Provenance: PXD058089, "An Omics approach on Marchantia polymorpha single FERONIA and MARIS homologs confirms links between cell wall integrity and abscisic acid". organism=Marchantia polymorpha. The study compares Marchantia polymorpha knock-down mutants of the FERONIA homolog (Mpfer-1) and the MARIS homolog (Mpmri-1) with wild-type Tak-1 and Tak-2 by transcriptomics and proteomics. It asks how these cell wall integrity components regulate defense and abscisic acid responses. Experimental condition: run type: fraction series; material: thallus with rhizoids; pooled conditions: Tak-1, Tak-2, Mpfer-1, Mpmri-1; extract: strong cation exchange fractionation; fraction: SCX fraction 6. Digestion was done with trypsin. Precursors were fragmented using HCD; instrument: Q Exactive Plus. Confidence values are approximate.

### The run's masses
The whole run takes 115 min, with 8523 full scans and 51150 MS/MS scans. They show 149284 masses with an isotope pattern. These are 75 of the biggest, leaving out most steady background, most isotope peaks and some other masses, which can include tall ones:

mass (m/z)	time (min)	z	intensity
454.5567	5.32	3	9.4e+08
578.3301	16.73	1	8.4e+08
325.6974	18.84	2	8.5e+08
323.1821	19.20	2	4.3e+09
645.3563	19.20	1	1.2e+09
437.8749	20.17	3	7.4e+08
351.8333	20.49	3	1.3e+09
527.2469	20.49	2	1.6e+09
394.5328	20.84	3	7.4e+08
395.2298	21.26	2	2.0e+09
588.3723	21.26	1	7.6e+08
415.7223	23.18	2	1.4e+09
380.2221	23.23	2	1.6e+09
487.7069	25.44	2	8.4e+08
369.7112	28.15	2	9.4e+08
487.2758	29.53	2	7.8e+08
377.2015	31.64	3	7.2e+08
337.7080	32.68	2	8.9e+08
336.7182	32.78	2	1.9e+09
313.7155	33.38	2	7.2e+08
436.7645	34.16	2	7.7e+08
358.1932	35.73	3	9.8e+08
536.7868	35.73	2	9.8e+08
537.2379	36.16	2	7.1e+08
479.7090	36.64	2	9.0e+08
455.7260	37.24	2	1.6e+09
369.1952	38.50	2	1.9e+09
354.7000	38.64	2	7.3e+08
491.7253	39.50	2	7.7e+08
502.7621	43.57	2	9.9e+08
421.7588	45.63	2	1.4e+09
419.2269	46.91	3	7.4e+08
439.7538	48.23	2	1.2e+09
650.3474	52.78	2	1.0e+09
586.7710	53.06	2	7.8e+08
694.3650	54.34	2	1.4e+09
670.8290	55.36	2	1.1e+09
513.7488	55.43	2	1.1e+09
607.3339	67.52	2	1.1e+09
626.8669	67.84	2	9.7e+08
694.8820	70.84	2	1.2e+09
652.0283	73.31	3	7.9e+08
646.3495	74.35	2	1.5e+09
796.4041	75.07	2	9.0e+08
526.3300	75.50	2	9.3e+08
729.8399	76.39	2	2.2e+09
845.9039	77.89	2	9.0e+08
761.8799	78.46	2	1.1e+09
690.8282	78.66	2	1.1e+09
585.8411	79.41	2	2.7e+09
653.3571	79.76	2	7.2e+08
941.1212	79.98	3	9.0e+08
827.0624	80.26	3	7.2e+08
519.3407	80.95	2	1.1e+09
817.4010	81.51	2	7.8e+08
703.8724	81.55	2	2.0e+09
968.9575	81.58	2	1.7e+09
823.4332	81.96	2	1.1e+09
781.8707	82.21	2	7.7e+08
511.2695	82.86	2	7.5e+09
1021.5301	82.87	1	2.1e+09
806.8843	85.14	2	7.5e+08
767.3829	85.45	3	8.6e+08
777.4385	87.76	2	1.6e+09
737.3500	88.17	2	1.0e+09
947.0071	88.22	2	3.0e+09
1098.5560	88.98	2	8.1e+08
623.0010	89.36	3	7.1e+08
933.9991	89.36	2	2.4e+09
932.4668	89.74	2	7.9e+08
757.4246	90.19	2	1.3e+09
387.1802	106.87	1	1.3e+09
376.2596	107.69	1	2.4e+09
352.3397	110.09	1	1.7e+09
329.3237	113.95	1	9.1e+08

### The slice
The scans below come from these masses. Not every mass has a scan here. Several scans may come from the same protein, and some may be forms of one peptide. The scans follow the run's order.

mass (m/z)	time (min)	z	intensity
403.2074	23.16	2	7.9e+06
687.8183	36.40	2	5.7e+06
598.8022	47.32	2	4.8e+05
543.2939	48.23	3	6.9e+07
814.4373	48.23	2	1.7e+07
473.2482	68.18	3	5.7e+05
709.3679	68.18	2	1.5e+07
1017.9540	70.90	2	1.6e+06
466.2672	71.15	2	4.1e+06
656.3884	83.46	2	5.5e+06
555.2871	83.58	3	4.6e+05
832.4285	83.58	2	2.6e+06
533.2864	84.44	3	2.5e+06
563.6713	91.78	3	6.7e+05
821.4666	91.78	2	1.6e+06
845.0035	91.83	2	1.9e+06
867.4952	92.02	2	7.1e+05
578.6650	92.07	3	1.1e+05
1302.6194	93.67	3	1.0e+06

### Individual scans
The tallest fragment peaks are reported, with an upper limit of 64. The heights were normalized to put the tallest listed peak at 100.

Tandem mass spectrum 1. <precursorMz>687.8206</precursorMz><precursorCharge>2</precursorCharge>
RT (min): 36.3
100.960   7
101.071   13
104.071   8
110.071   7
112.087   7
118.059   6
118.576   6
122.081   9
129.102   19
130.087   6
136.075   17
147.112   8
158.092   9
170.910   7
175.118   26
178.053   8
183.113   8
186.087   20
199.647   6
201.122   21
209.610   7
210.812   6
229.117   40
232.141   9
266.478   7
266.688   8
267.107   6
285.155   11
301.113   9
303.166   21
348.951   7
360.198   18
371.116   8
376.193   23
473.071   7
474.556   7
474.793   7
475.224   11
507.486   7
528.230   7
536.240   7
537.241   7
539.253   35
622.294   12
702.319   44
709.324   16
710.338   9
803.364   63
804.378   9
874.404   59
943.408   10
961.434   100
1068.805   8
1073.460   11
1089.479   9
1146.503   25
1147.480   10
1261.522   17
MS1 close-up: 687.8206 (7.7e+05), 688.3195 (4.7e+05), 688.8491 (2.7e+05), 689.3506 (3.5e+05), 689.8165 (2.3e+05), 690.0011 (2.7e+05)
Putative peptide: LDGQSATYYSNR
Confidence: 99%
Alternatives: nothing close
Protein: Amidase domain-containing protein (AXG93_3719s1340, A0A176VM95)
Annotation:
y1 +R: 175.12
y3 +SN: 376.19
y4 +Y: 539.25
y5 +Y: 702.32
y6 +T: 803.36
y7 +A: 874.40
y8 +S: 961.43
y9 +Q: 1089.48
y10 +G: 1146.50
y11 +D: 1261.52
b2 +LD: 229.12
y1-NH3: 158.09
y9-H2O²⁺: 536.24
a2: 201.12
int(GQ): 186.09
int(DGQ): 301.11
Q immonium: 101.07
R-NH3 immonium: 112.09
Y immonium: 136.08

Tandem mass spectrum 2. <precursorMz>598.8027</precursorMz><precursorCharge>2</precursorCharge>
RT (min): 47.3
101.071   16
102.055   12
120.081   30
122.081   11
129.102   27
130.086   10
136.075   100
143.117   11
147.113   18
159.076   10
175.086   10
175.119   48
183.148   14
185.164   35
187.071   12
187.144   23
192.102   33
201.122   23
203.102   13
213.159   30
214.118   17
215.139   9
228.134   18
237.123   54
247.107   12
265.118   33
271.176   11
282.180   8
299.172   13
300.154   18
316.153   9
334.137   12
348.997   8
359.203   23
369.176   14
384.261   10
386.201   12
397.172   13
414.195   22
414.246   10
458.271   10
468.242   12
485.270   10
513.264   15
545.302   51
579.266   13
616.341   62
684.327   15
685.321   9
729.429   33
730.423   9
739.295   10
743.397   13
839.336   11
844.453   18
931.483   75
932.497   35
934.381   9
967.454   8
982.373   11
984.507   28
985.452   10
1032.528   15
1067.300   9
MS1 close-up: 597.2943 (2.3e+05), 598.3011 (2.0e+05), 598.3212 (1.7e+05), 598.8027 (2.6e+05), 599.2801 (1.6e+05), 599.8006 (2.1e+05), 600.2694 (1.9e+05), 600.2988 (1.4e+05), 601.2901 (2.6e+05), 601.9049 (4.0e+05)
Putative peptide: YTSDLASVSPR selected as M+1
Confidence: 99%
Alternatives: nothing close
Protein: AAA+ ATPase domain-containing protein (AXG93_4905s1360, A0A176VKZ2)
Annotation:
y1 +R: 175.12
y3 +SP: 359.20
y4 +V: 458.27
y5 +S: 545.30
y6 +A: 616.34
y7 +L: 729.43
y8 +D: 844.45
y9 +S: 931.48
y10 +T: 1032.53
b2 +YT: 265.12
b2-H2O: 247.11
b3-H2O: 334.14
a2: 237.12
int(AS): 159.08
int(DLA): 300.15
Y immonium: 136.08

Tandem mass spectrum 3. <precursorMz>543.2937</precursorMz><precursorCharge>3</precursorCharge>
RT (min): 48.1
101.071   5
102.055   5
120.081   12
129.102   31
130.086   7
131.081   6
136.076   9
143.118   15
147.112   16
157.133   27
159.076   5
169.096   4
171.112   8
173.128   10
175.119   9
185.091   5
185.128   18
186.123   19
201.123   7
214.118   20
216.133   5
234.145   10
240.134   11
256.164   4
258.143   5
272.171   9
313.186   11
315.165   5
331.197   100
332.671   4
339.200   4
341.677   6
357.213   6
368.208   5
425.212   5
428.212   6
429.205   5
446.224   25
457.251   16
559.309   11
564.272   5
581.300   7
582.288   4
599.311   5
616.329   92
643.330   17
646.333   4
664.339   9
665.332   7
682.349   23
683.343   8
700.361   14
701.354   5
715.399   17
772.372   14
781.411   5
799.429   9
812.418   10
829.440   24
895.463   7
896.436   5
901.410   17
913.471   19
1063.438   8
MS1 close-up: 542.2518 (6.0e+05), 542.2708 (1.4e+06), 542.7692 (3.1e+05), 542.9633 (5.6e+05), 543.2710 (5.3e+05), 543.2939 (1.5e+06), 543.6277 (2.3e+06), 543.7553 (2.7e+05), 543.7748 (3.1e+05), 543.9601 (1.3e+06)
Putative peptide: EKVNGATVNVGIDPSK
Confidence: 99%
Alternatives: nothing close
Protein: KOW domain-containing protein (AXG93_3256s1440, A0A176VK13)
Annotation:
y1 +K: 147.11
y2 +S: 234.15
y3 +P: 331.20
y4 +D: 446.22
y5 +I: 559.31
y6 +G: 616.33
y7 +V: 715.40
y8 +N: 829.44
b2 +EK: 258.14
b3 +V: 357.21
b6 +NGA: 599.31
b7 +T: 700.36
b8 +V: 799.43
b9 +N: 913.47
y1-H2O: 129.10
y1-NH3: 130.09
y2-H2O: 216.13
y3-H2O: 313.19
y4-H2O: 428.21
y8-NH3: 812.42
b2-H2O: 240.13
b3-H2O: 339.20
b6-H2O: 581.30
b6-NH3: 582.29
b7-H2O: 682.35
b7-H2O²⁺: 341.68
b9-H2O: 895.46
a1: 102.06
int(GI-CO): 143.12
int(GI): 171.11
int(TV-CO): 173.13
int(PS): 185.09
int(VN-CO): 186.12
int(TV): 201.12
int(VN): 214.12
int(TVN): 315.17

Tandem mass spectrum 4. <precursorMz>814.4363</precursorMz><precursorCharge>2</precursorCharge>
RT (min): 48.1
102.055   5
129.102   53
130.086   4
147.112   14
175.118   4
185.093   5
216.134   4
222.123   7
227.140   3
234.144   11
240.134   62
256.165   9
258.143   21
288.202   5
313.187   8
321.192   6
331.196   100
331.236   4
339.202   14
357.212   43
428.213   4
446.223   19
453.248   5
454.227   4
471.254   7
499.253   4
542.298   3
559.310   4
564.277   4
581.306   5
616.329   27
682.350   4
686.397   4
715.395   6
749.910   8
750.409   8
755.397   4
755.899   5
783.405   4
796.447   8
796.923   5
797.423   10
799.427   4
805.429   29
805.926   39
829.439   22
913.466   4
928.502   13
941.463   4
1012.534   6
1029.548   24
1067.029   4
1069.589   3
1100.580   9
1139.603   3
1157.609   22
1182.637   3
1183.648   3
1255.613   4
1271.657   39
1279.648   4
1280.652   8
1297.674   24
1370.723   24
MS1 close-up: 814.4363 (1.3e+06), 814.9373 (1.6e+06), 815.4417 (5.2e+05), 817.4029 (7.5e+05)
Same neutral mass as scan 3, at another charge and at about the same time. The peaks in common include that scan's y1, y2, y3, y4, y5, y6, y7 and y8.
Putative peptide: EKVNGATVNVGIDPSK
Confidence: 99%
Alternatives: nothing close
Protein: KOW domain-containing protein (AXG93_3256s1440, A0A176VK13)
Annotation:
y1 +K: 147.11
y2 +S: 234.14
y3 +P: 331.20
y4 +D: 446.22
y5 +I: 559.31
y6 +G: 616.33
y7 +V: 715.40
y8 +N: 829.44
y9 +V: 928.50
y10 +T: 1029.55
y11 +A: 1100.58
y12 +G: 1157.61
y13 +N: 1271.66
y14 +V: 1370.72
y15²⁺ +K: 749.91
b2 +EK: 258.14
b3 +V: 357.21
b4 +N: 471.25
b8: 799.43
b9 +N: 913.47
b10 +V: 1012.53
b12 +GI: 1182.64
b13 +D: 1297.67
y1-H2O: 129.10
y1-NH3: 130.09
y2-H2O: 216.13
y3-H2O: 313.19
y4-H2O: 428.21
y12-H2O: 1139.60
b2-H2O: 240.13
b3-H2O: 339.20
b4-H2O: 453.25
b4-NH3: 454.23
b6-H2O: 581.31
b7-H2O: 682.35
b13-H2O: 1279.65
b13-NH3: 1280.65
a1: 102.06
p-H2O²⁺: 805.43
p-NH3²⁺: 805.93
int(PS): 185.09
y15²⁺ 13C: 750.41
b12 13C: 1183.65

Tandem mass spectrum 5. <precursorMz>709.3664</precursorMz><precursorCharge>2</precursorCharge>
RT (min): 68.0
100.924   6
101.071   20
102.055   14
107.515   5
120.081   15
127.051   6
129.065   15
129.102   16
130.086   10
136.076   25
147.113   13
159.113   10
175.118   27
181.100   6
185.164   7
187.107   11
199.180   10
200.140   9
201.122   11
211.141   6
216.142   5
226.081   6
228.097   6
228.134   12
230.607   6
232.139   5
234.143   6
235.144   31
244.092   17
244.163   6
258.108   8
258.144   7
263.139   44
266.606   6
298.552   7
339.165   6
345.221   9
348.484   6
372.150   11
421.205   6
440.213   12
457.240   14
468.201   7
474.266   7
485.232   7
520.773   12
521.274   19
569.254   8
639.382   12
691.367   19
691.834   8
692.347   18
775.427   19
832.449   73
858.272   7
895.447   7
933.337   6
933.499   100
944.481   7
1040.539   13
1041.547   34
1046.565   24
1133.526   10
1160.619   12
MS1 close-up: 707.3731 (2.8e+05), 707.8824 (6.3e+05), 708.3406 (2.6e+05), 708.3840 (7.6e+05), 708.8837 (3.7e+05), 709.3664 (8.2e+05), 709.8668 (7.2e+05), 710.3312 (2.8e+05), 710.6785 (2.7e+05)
Putative peptide: GAENLTGSTLEGLR
Confidence: 99%
Alternatives: nothing close
Protein: Amidase domain-containing protein (AXG93_3719s1340, A0A176VM95)
Annotation:
y1 +R: 175.12
y3 +GL: 345.22
y4 +E: 474.27
y7 +STL: 775.43
y8 +G: 832.45
y9 +T: 933.50
y10 +L: 1046.57
y11 +N: 1160.62
b2 +GA: 129.07
b3 +E: 258.11
b4 +N: 372.15
b5 +L: 485.23
y4-NH3: 457.24
b5-NH3: 468.20
b6-NH3: 569.25
a2: 101.07
int(NL-CO): 200.14
int(EN-H2O): 226.08
int(NL): 228.13
int(EN): 244.09
E immonium: 102.06

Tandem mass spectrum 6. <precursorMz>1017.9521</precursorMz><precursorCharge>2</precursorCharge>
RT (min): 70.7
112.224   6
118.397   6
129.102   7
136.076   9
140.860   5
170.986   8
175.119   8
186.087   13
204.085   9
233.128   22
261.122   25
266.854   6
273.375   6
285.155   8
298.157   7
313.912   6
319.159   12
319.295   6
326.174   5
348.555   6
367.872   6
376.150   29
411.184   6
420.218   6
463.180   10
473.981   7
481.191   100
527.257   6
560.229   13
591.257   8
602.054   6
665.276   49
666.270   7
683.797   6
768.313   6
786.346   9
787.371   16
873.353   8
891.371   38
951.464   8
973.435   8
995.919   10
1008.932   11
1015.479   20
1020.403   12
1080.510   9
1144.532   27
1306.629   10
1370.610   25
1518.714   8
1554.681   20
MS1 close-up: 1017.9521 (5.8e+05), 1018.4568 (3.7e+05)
Putative peptide: WKM[Oxidation]EPVEVEPEPSPYDS
Confidence: 90%
Alternatives: nothing close
Protein: Ricin B lectin domain-containing protein (AXG93_209s1330, A0A176VHH5)
Annotation:
y4: 481.19
y6 +PS: 665.28
y8 +PE: 891.37
y9 +E: 1020.40
b4: 591.26
b6 +PV: 787.37
b8 +EV: 1015.48
b9 +E: 1144.53
b11 +PE: 1370.61
y4-H2O: 463.18
y8-H2O: 873.35
b2-NH3: 298.16
b4-CH4SO: 527.26
b11-CH4SO: 1306.63
p-H2O²⁺: 1008.93
int(PY-CO): 233.13
int(PY): 261.12
int(PYD): 376.15
int(PEPS): 411.18
int(PSPYD): 560.23
Y immonium: 136.08

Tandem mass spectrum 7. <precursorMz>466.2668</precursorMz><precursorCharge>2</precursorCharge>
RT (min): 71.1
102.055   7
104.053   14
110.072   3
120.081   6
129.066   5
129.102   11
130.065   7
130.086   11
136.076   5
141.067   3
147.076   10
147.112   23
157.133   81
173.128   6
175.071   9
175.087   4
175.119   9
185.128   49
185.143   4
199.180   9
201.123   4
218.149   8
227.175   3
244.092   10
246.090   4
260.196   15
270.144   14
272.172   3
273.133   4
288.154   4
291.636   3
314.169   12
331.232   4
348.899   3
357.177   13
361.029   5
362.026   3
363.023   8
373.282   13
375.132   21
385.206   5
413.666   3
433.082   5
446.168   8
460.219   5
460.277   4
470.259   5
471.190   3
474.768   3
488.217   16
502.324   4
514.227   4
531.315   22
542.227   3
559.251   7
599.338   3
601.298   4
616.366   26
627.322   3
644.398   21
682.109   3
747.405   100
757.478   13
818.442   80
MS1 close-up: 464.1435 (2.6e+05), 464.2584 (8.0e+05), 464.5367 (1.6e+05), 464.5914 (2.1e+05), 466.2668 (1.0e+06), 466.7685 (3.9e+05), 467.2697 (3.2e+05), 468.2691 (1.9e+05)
Putative peptide: LAMNELLK
Confidence: 99%
Alternatives: nothing close
Protein: Amidase domain-containing protein (AXG93_3719s1340, A0A176VM95)
Annotation:
y1 +K: 147.11
y2 +L: 260.20
y3 +L: 373.28
y4 +E: 502.32
y5 +N: 616.37
y6 +M: 747.41
y7 +A: 818.44
b2 +LA: 185.13
b5 +MNE: 559.25
y1-H2O: 129.10
y1-NH3: 130.09
y5-NH3: 599.34
b5-NH3: 542.23
a2: 157.13
int(LL-CO): 199.18
int(LL): 227.18
int(NE): 244.09
int(MN): 246.09
int(NEL): 357.18
int(MNE): 375.13
int(AMNE): 446.17
int(NELL): 470.26
int(MNEL): 488.22
E immonium: 102.06
M immonium: 104.05

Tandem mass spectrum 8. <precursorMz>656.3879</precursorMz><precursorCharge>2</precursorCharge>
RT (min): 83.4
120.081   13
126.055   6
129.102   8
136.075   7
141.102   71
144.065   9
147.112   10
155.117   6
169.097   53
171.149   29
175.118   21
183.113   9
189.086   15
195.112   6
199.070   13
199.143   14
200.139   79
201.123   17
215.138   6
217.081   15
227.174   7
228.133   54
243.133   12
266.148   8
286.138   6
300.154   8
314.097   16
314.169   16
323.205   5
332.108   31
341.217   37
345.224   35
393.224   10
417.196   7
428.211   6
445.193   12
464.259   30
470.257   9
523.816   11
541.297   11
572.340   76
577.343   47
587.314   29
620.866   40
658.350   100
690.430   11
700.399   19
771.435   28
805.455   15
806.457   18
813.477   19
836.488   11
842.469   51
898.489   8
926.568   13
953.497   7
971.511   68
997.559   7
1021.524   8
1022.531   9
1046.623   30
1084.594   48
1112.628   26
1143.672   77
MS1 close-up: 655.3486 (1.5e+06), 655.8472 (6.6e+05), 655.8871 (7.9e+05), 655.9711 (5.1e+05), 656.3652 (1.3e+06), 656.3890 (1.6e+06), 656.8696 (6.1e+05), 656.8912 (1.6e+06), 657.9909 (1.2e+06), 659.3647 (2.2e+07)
Putative peptide: APPPLTGLTFAVK
Confidence: 99%
Alternatives: nothing close
Protein: Amidase domain-containing protein (AXG93_3719s1340, A0A176VM95)
Annotation:
y1 +K: 147.11
y8: 836.49
y10 +PL: 1046.62
y10²⁺: 523.82
y11 +P: 1143.67
y11²⁺: 572.34
y12²⁺ +P: 620.87
b2 +AP: 169.10
b3 +P: 266.15
y1-H2O: 129.10
a2: 141.10
F immonium: 120.08
Another precursor seems to contribute: NLLEALPTDGLR, charge 2, m/z 656.36; its peaks: y1 175.12, b2 228.13, b3 341.22, y3 345.22, b4 470.26, b5 541.30, y6 658.35, y7 771.44, y8 842.47, y9 971.51, y10 1084.59

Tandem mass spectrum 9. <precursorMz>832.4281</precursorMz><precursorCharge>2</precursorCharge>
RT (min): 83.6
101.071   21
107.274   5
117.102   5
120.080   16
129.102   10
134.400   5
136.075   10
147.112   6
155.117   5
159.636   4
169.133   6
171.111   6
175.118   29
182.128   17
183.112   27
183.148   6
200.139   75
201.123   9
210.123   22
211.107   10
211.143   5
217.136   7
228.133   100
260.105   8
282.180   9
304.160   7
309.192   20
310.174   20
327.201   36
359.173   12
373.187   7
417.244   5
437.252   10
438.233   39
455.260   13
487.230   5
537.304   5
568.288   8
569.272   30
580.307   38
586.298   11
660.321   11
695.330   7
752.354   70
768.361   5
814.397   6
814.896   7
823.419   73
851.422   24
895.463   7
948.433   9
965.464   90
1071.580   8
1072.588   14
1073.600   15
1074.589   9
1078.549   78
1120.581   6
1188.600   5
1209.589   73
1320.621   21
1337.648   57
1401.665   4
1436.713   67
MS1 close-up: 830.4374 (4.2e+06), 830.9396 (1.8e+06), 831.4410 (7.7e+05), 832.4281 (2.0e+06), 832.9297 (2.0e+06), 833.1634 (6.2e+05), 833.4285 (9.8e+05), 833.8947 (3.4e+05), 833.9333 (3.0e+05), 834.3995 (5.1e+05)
Putative peptide: QVVQMINVGDYIER
Confidence: 99%
Alternatives: nothing close
Protein: Amidase domain-containing protein (AXG93_3719s1340, A0A176VM95)
Annotation:
y1 +R: 175.12
y2 +E: 304.16
y3 +I: 417.24
y4 +Y: 580.31
y5 +D: 695.33
y6 +G: 752.35
y7 +V: 851.42
y8 +N: 965.46
y9 +I: 1078.55
y10 +M: 1209.59
y11 +Q: 1337.65
y12 +V: 1436.71
b2 +QV: 228.13
b3 +V: 327.20
b4 +Q: 455.26
b5 +M: 586.30
y8-NH3: 948.43
y11-NH3: 1320.62
y11-H2O²⁺: 660.32
b2-H2O: 210.12
b2-NH3: 211.11
b3-H2O: 309.19
b3-NH3: 310.17
b4-H2O: 437.25
b4-NH3: 438.23
b5-H2O: 568.29
b5-NH3: 569.27
b8-NH3: 895.46
a1: 101.07
a2: 200.14
p-H2O²⁺: 823.42
int(QM): 260.11
int(VQM): 359.17
int(QMI): 373.19
int(QMIN): 487.23
Y immonium: 136.08

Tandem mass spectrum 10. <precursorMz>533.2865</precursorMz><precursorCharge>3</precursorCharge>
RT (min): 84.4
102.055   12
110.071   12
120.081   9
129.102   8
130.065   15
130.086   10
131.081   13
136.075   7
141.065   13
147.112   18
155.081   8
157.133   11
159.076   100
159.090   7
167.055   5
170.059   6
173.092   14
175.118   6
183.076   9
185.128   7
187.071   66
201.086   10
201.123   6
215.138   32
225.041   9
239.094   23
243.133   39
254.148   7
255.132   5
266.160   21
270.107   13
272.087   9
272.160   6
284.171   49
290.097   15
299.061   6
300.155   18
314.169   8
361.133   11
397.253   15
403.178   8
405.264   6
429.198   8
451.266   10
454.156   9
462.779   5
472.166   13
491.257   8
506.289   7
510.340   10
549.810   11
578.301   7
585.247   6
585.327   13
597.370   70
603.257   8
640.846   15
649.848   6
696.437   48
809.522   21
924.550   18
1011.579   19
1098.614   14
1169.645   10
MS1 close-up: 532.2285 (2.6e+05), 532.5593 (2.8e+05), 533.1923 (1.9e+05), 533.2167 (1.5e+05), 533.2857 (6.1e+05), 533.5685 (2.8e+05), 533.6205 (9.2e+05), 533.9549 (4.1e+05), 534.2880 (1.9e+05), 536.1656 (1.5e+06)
Putative peptide: DALEASSDLVSLIHK
Confidence: 99%
Alternatives: nothing close
Protein: Amidase domain-containing protein (AXG93_3719s1340, A0A176VM95)
Annotation:
y1 +K: 147.11
y2 +H: 284.17
y3 +I: 397.25
y4 +L: 510.34
y5 +S: 597.37
y6 +V: 696.44
y7 +L: 809.52
y7²⁺: 405.26
y8 +D: 924.55
y8²⁺: 462.78
y9 +S: 1011.58
y9²⁺: 506.29
y10 +S: 1098.61
y10²⁺: 549.81
y11 +A: 1169.65
y11²⁺: 585.33
y12²⁺ +E: 649.85
b2 +DA: 187.07
b3 +L: 300.16
b4 +E: 429.20
y1-H2O: 129.10
y1-NH3: 130.09
y2-H2O: 266.16
y12-H2O²⁺: 640.85
a2: 159.08
a3: 272.16
int(AL-CO): 157.13
int(EA-CO): 173.09
int(EA-H2O): 183.08
int(AL): 185.13
int(EA): 201.09
int(SL): 201.12
int(LE-CO): 215.14
int(LE): 243.13
int(SSD-H2O): 272.09
int(SSD): 290.10
int(ALE): 314.17
int(ASSD): 361.13
int(SSDL): 403.18
int(SLIH): 451.27
E immonium: 102.06
H immonium: 110.07

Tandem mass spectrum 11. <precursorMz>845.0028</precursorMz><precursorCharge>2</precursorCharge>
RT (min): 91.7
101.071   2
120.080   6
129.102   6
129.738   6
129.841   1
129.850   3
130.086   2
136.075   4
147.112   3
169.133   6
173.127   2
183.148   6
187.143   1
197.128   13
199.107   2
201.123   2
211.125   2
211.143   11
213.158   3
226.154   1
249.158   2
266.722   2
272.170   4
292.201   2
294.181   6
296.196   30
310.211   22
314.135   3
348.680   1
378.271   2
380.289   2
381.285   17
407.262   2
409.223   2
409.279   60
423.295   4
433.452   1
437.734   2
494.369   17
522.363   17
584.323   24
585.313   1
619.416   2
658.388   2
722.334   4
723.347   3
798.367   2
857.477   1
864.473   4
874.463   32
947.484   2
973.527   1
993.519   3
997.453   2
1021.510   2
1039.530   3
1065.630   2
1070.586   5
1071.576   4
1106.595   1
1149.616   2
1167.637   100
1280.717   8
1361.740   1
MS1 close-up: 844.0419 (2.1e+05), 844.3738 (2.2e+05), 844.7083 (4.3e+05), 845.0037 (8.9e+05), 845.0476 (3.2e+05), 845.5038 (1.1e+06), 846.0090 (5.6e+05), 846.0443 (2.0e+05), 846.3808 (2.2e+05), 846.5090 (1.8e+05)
Putative peptide: LPVVLPPVPPAVSEFK
Confidence: 99%
Alternatives: nothing close
Protein: Ribosomal protein L46 N-terminal domain-containing protein (AXG93_4448s1110, A0A176VFV7)
Annotation:
y1 +K: 147.11
y2 +F: 294.18
y8: 874.46
y8²⁺: 437.73
y9 +V: 973.53
y10 +P: 1070.59
y11 +P: 1167.64
y11²⁺: 584.32
y12 +L: 1280.72
b2 +LP: 211.14
b3 +V: 310.21
b4 +V: 409.28
b5 +L: 522.36
b6 +P: 619.42
y1-H2O: 129.10
y1-NH3: 130.09
y11-H2O: 1149.62
b3-H2O: 292.20
a2: 183.15
a4: 381.29
a5: 494.37
int(PV-CO): 169.13
int(PV): 197.13
int(VL): 213.16
int(PVV): 296.20
int(VLPP): 407.26
F immonium: 120.08

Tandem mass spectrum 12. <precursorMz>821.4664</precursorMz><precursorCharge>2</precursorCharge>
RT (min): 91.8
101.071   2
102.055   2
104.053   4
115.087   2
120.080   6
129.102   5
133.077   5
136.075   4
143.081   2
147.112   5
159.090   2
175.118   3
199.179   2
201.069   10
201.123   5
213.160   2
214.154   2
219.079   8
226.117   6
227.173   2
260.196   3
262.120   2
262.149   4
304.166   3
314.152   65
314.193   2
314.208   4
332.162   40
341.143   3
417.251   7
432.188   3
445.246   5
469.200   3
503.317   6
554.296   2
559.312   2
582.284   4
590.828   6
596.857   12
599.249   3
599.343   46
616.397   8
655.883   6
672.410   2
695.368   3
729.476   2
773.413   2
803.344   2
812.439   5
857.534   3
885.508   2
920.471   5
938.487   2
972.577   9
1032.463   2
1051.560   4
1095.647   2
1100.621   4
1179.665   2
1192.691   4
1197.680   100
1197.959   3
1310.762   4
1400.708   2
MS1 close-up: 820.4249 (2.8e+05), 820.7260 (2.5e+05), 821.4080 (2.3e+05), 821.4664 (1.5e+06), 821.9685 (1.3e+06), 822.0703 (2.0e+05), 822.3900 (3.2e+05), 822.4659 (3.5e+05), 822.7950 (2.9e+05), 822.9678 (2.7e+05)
Putative peptide: MSLLPQDQILGSVLK
Confidence: 99%
Alternatives: nothing close
Protein: Amidase domain-containing protein (AXG93_3719s1340, A0A176VM95)
Annotation:
y1 +K: 147.11
y2 +L: 260.20
y5 +GSV: 503.32
y6 +L: 616.40
y7 +I: 729.48
y8 +Q: 857.53
y9 +D: 972.58
y10 +Q: 1100.62
y11 +P: 1197.68
y11²⁺: 599.34
y12 +L: 1310.76
y12²⁺: 655.88
b2 +MS: 219.08
b3 +L: 332.16
b4 +L: 445.25
y1-H2O: 129.10
y11-H2O: 1179.67
y11-NH3²⁺: 590.83
b2-H2O: 201.07
b3-H2O: 314.15
a3: 304.17
a4: 417.25
int(LL-CO): 199.18
int(SL): 201.12
int(VL): 213.16
int(PQ): 226.12
int(LL): 227.17
int(SLL): 314.21
int(PQD): 341.14
int(PQDQ): 469.20
int(PQDQI): 582.28
int(PQDQIL): 695.37
Q immonium: 101.07
M immonium: 104.05

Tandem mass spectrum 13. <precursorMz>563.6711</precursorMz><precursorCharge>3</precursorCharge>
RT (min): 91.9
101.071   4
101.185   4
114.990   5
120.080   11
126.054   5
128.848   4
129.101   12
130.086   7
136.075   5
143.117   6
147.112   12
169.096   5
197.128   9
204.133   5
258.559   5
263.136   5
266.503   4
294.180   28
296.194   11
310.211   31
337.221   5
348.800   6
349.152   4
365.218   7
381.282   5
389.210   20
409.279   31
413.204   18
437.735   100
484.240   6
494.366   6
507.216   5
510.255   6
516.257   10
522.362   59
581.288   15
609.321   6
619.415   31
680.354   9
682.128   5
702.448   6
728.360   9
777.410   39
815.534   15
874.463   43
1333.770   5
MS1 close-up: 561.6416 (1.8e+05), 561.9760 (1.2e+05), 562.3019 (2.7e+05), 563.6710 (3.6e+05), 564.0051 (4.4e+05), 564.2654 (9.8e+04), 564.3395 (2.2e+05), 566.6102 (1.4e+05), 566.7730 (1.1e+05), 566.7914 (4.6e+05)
The same neutral mass as scan 11, in a different charge state and at about the same time. Shared peaks include scan 11's b3, b4, b5, b6, y1, y2, y8 and y8²⁺.
Putative peptide: LPVVLPPVPPAVSEFK
Confidence: 99%
Alternatives: nothing close
Protein: Ribosomal protein L46 N-terminal domain-containing protein (AXG93_4448s1110, A0A176VFV7)
Annotation:
y1 +K: 147.11
y2 +F: 294.18
y4 +SE: 510.26
y5 +V: 609.32
y6 +A: 680.35
y7 +P: 777.41
y7²⁺: 389.21
y8 +P: 874.46
y8²⁺: 437.74
b3 +LPV: 310.21
b4 +V: 409.28
b5 +L: 522.36
b6 +P: 619.42
b8 +PV: 815.53
y1-H2O: 129.10
y1-NH3: 130.09
a4: 381.28
a5: 494.37
int(PA): 169.10
int(PV): 197.13
int(PVV): 296.19
int(VPPA): 365.22
int(PAVSE): 484.24
int(PPAVSE): 581.29
F immonium: 120.08

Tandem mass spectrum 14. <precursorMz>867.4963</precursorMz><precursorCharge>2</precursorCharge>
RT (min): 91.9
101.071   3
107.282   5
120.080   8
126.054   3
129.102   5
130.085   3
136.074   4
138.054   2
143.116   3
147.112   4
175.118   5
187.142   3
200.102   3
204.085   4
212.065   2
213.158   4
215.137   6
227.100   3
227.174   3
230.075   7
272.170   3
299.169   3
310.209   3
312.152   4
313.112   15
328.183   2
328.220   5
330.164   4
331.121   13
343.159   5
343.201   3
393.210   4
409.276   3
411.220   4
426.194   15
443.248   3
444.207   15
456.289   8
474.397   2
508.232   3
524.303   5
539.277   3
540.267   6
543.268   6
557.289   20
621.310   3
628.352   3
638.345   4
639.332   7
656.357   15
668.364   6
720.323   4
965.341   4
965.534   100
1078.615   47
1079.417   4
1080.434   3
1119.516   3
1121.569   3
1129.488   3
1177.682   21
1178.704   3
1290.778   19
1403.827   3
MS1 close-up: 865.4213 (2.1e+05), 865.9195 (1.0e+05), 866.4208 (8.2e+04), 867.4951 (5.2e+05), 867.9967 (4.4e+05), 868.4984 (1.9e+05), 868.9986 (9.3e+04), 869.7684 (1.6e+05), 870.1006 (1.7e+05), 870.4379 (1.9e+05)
Putative peptide: NDTILVLPTVPDLAPR
Confidence: 99%
Alternatives: nothing close
Protein: Amidase domain-containing protein (AXG93_3719s1340, A0A176VM95)
Annotation:
y1 +R: 175.12
y2 +P: 272.17
y3 +A: 343.20
y4 +L: 456.29
y6 +PD: 668.36
y9 +PTV: 965.53
y10 +L: 1078.62
y11 +V: 1177.68
y12 +L: 1290.78
b2 +ND: 230.08
b3 +T: 331.12
b4 +I: 444.21
b5 +L: 557.29
b6 +V: 656.36
b2-H2O: 212.07
b3-H2O: 313.11
b4-H2O: 426.19
b5-H2O: 539.28
b5-NH3: 540.27
b6-H2O: 638.35
b6-NH3: 639.33
int(TI-CO): 187.14
int(LV): 213.16
int(TI): 215.14
int(IL): 227.17
int(VLP): 310.21
int(VPD): 312.15
int(TIL): 328.22
int(DTI): 330.16
int(DTIL): 443.25

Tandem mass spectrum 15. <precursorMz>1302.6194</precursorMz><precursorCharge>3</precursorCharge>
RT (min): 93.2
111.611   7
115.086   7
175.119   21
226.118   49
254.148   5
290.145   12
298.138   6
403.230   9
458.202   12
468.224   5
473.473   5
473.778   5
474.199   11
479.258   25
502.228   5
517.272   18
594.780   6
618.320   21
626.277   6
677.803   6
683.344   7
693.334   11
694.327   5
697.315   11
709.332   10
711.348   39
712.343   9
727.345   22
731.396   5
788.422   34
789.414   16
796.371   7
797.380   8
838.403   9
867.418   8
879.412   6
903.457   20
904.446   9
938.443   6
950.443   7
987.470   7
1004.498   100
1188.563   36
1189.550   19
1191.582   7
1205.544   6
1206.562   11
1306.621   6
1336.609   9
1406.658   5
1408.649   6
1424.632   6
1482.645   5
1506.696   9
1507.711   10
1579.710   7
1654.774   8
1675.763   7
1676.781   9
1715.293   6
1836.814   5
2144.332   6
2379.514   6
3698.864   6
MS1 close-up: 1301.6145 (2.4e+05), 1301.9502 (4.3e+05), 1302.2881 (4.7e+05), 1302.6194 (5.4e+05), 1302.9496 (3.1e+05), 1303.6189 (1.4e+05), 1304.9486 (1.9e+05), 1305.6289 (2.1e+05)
Putative peptide: unassigned

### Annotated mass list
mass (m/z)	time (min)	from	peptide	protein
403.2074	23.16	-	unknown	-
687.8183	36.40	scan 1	LDGQSATYYSNR	Amidase domain-containing protein (A0A176VM95)
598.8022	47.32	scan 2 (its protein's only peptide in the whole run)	YTSDLASVSPR selected as M+1	AAA+ ATPase domain-containing protein (A0A176VKZ2) (rests on one peptide)
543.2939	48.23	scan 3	EKVNGATVNVGIDPSK	KOW domain-containing protein (A0A176VK13)
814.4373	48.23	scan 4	EKVNGATVNVGIDPSK	KOW domain-containing protein (A0A176VK13)
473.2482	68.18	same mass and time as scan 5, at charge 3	GAENLTGSTLEGLR	Amidase domain-containing protein (A0A176VM95)
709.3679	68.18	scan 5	GAENLTGSTLEGLR	Amidase domain-containing protein (A0A176VM95)
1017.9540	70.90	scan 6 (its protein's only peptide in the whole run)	WKM[Oxidation]EPVEVEPEPSPYDS	Ricin B lectin domain-containing protein (A0A176VHH5) (rests on one peptide)
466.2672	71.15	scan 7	LAMNELLK	Amidase domain-containing protein (A0A176VM95)
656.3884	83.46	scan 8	APPPLTGLTFAVK	Amidase domain-containing protein (A0A176VM95)
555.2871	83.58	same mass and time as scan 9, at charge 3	QVVQMINVGDYIER	Amidase domain-containing protein (A0A176VM95)
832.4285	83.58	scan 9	QVVQMINVGDYIER	Amidase domain-containing protein (A0A176VM95)
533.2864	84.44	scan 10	DALEASSDLVSLIHK	Amidase domain-containing protein (A0A176VM95)
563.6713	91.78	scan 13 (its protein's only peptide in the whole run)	LPVVLPPVPPAVSEFK	Ribosomal protein L46 N-terminal domain-containing protein (A0A176VFV7) (rests on one peptide)
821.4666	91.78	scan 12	MSLLPQDQILGSVLK	Amidase domain-containing protein (A0A176VM95)
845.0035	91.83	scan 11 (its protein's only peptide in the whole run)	LPVVLPPVPPAVSEFK	Ribosomal protein L46 N-terminal domain-containing protein (A0A176VFV7) (rests on one peptide)
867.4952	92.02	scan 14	NDTILVLPTVPDLAPR	Amidase domain-containing protein (A0A176VM95)
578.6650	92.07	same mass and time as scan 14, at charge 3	NDTILVLPTVPDLAPR	Amidase domain-containing protein (A0A176VM95)
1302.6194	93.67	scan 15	unknown	-

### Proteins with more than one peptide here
- Scans 1, 5, 7, 8, 9, 10, 12 and 14: 8 peptides of Amidase domain-containing protein (AXG93_3719s1340, A0A176VM95). These scans cover residues 138-150, 326-340, 349-362, 372-385, 421-435, 442-465 and 585-596 of its 673 residues.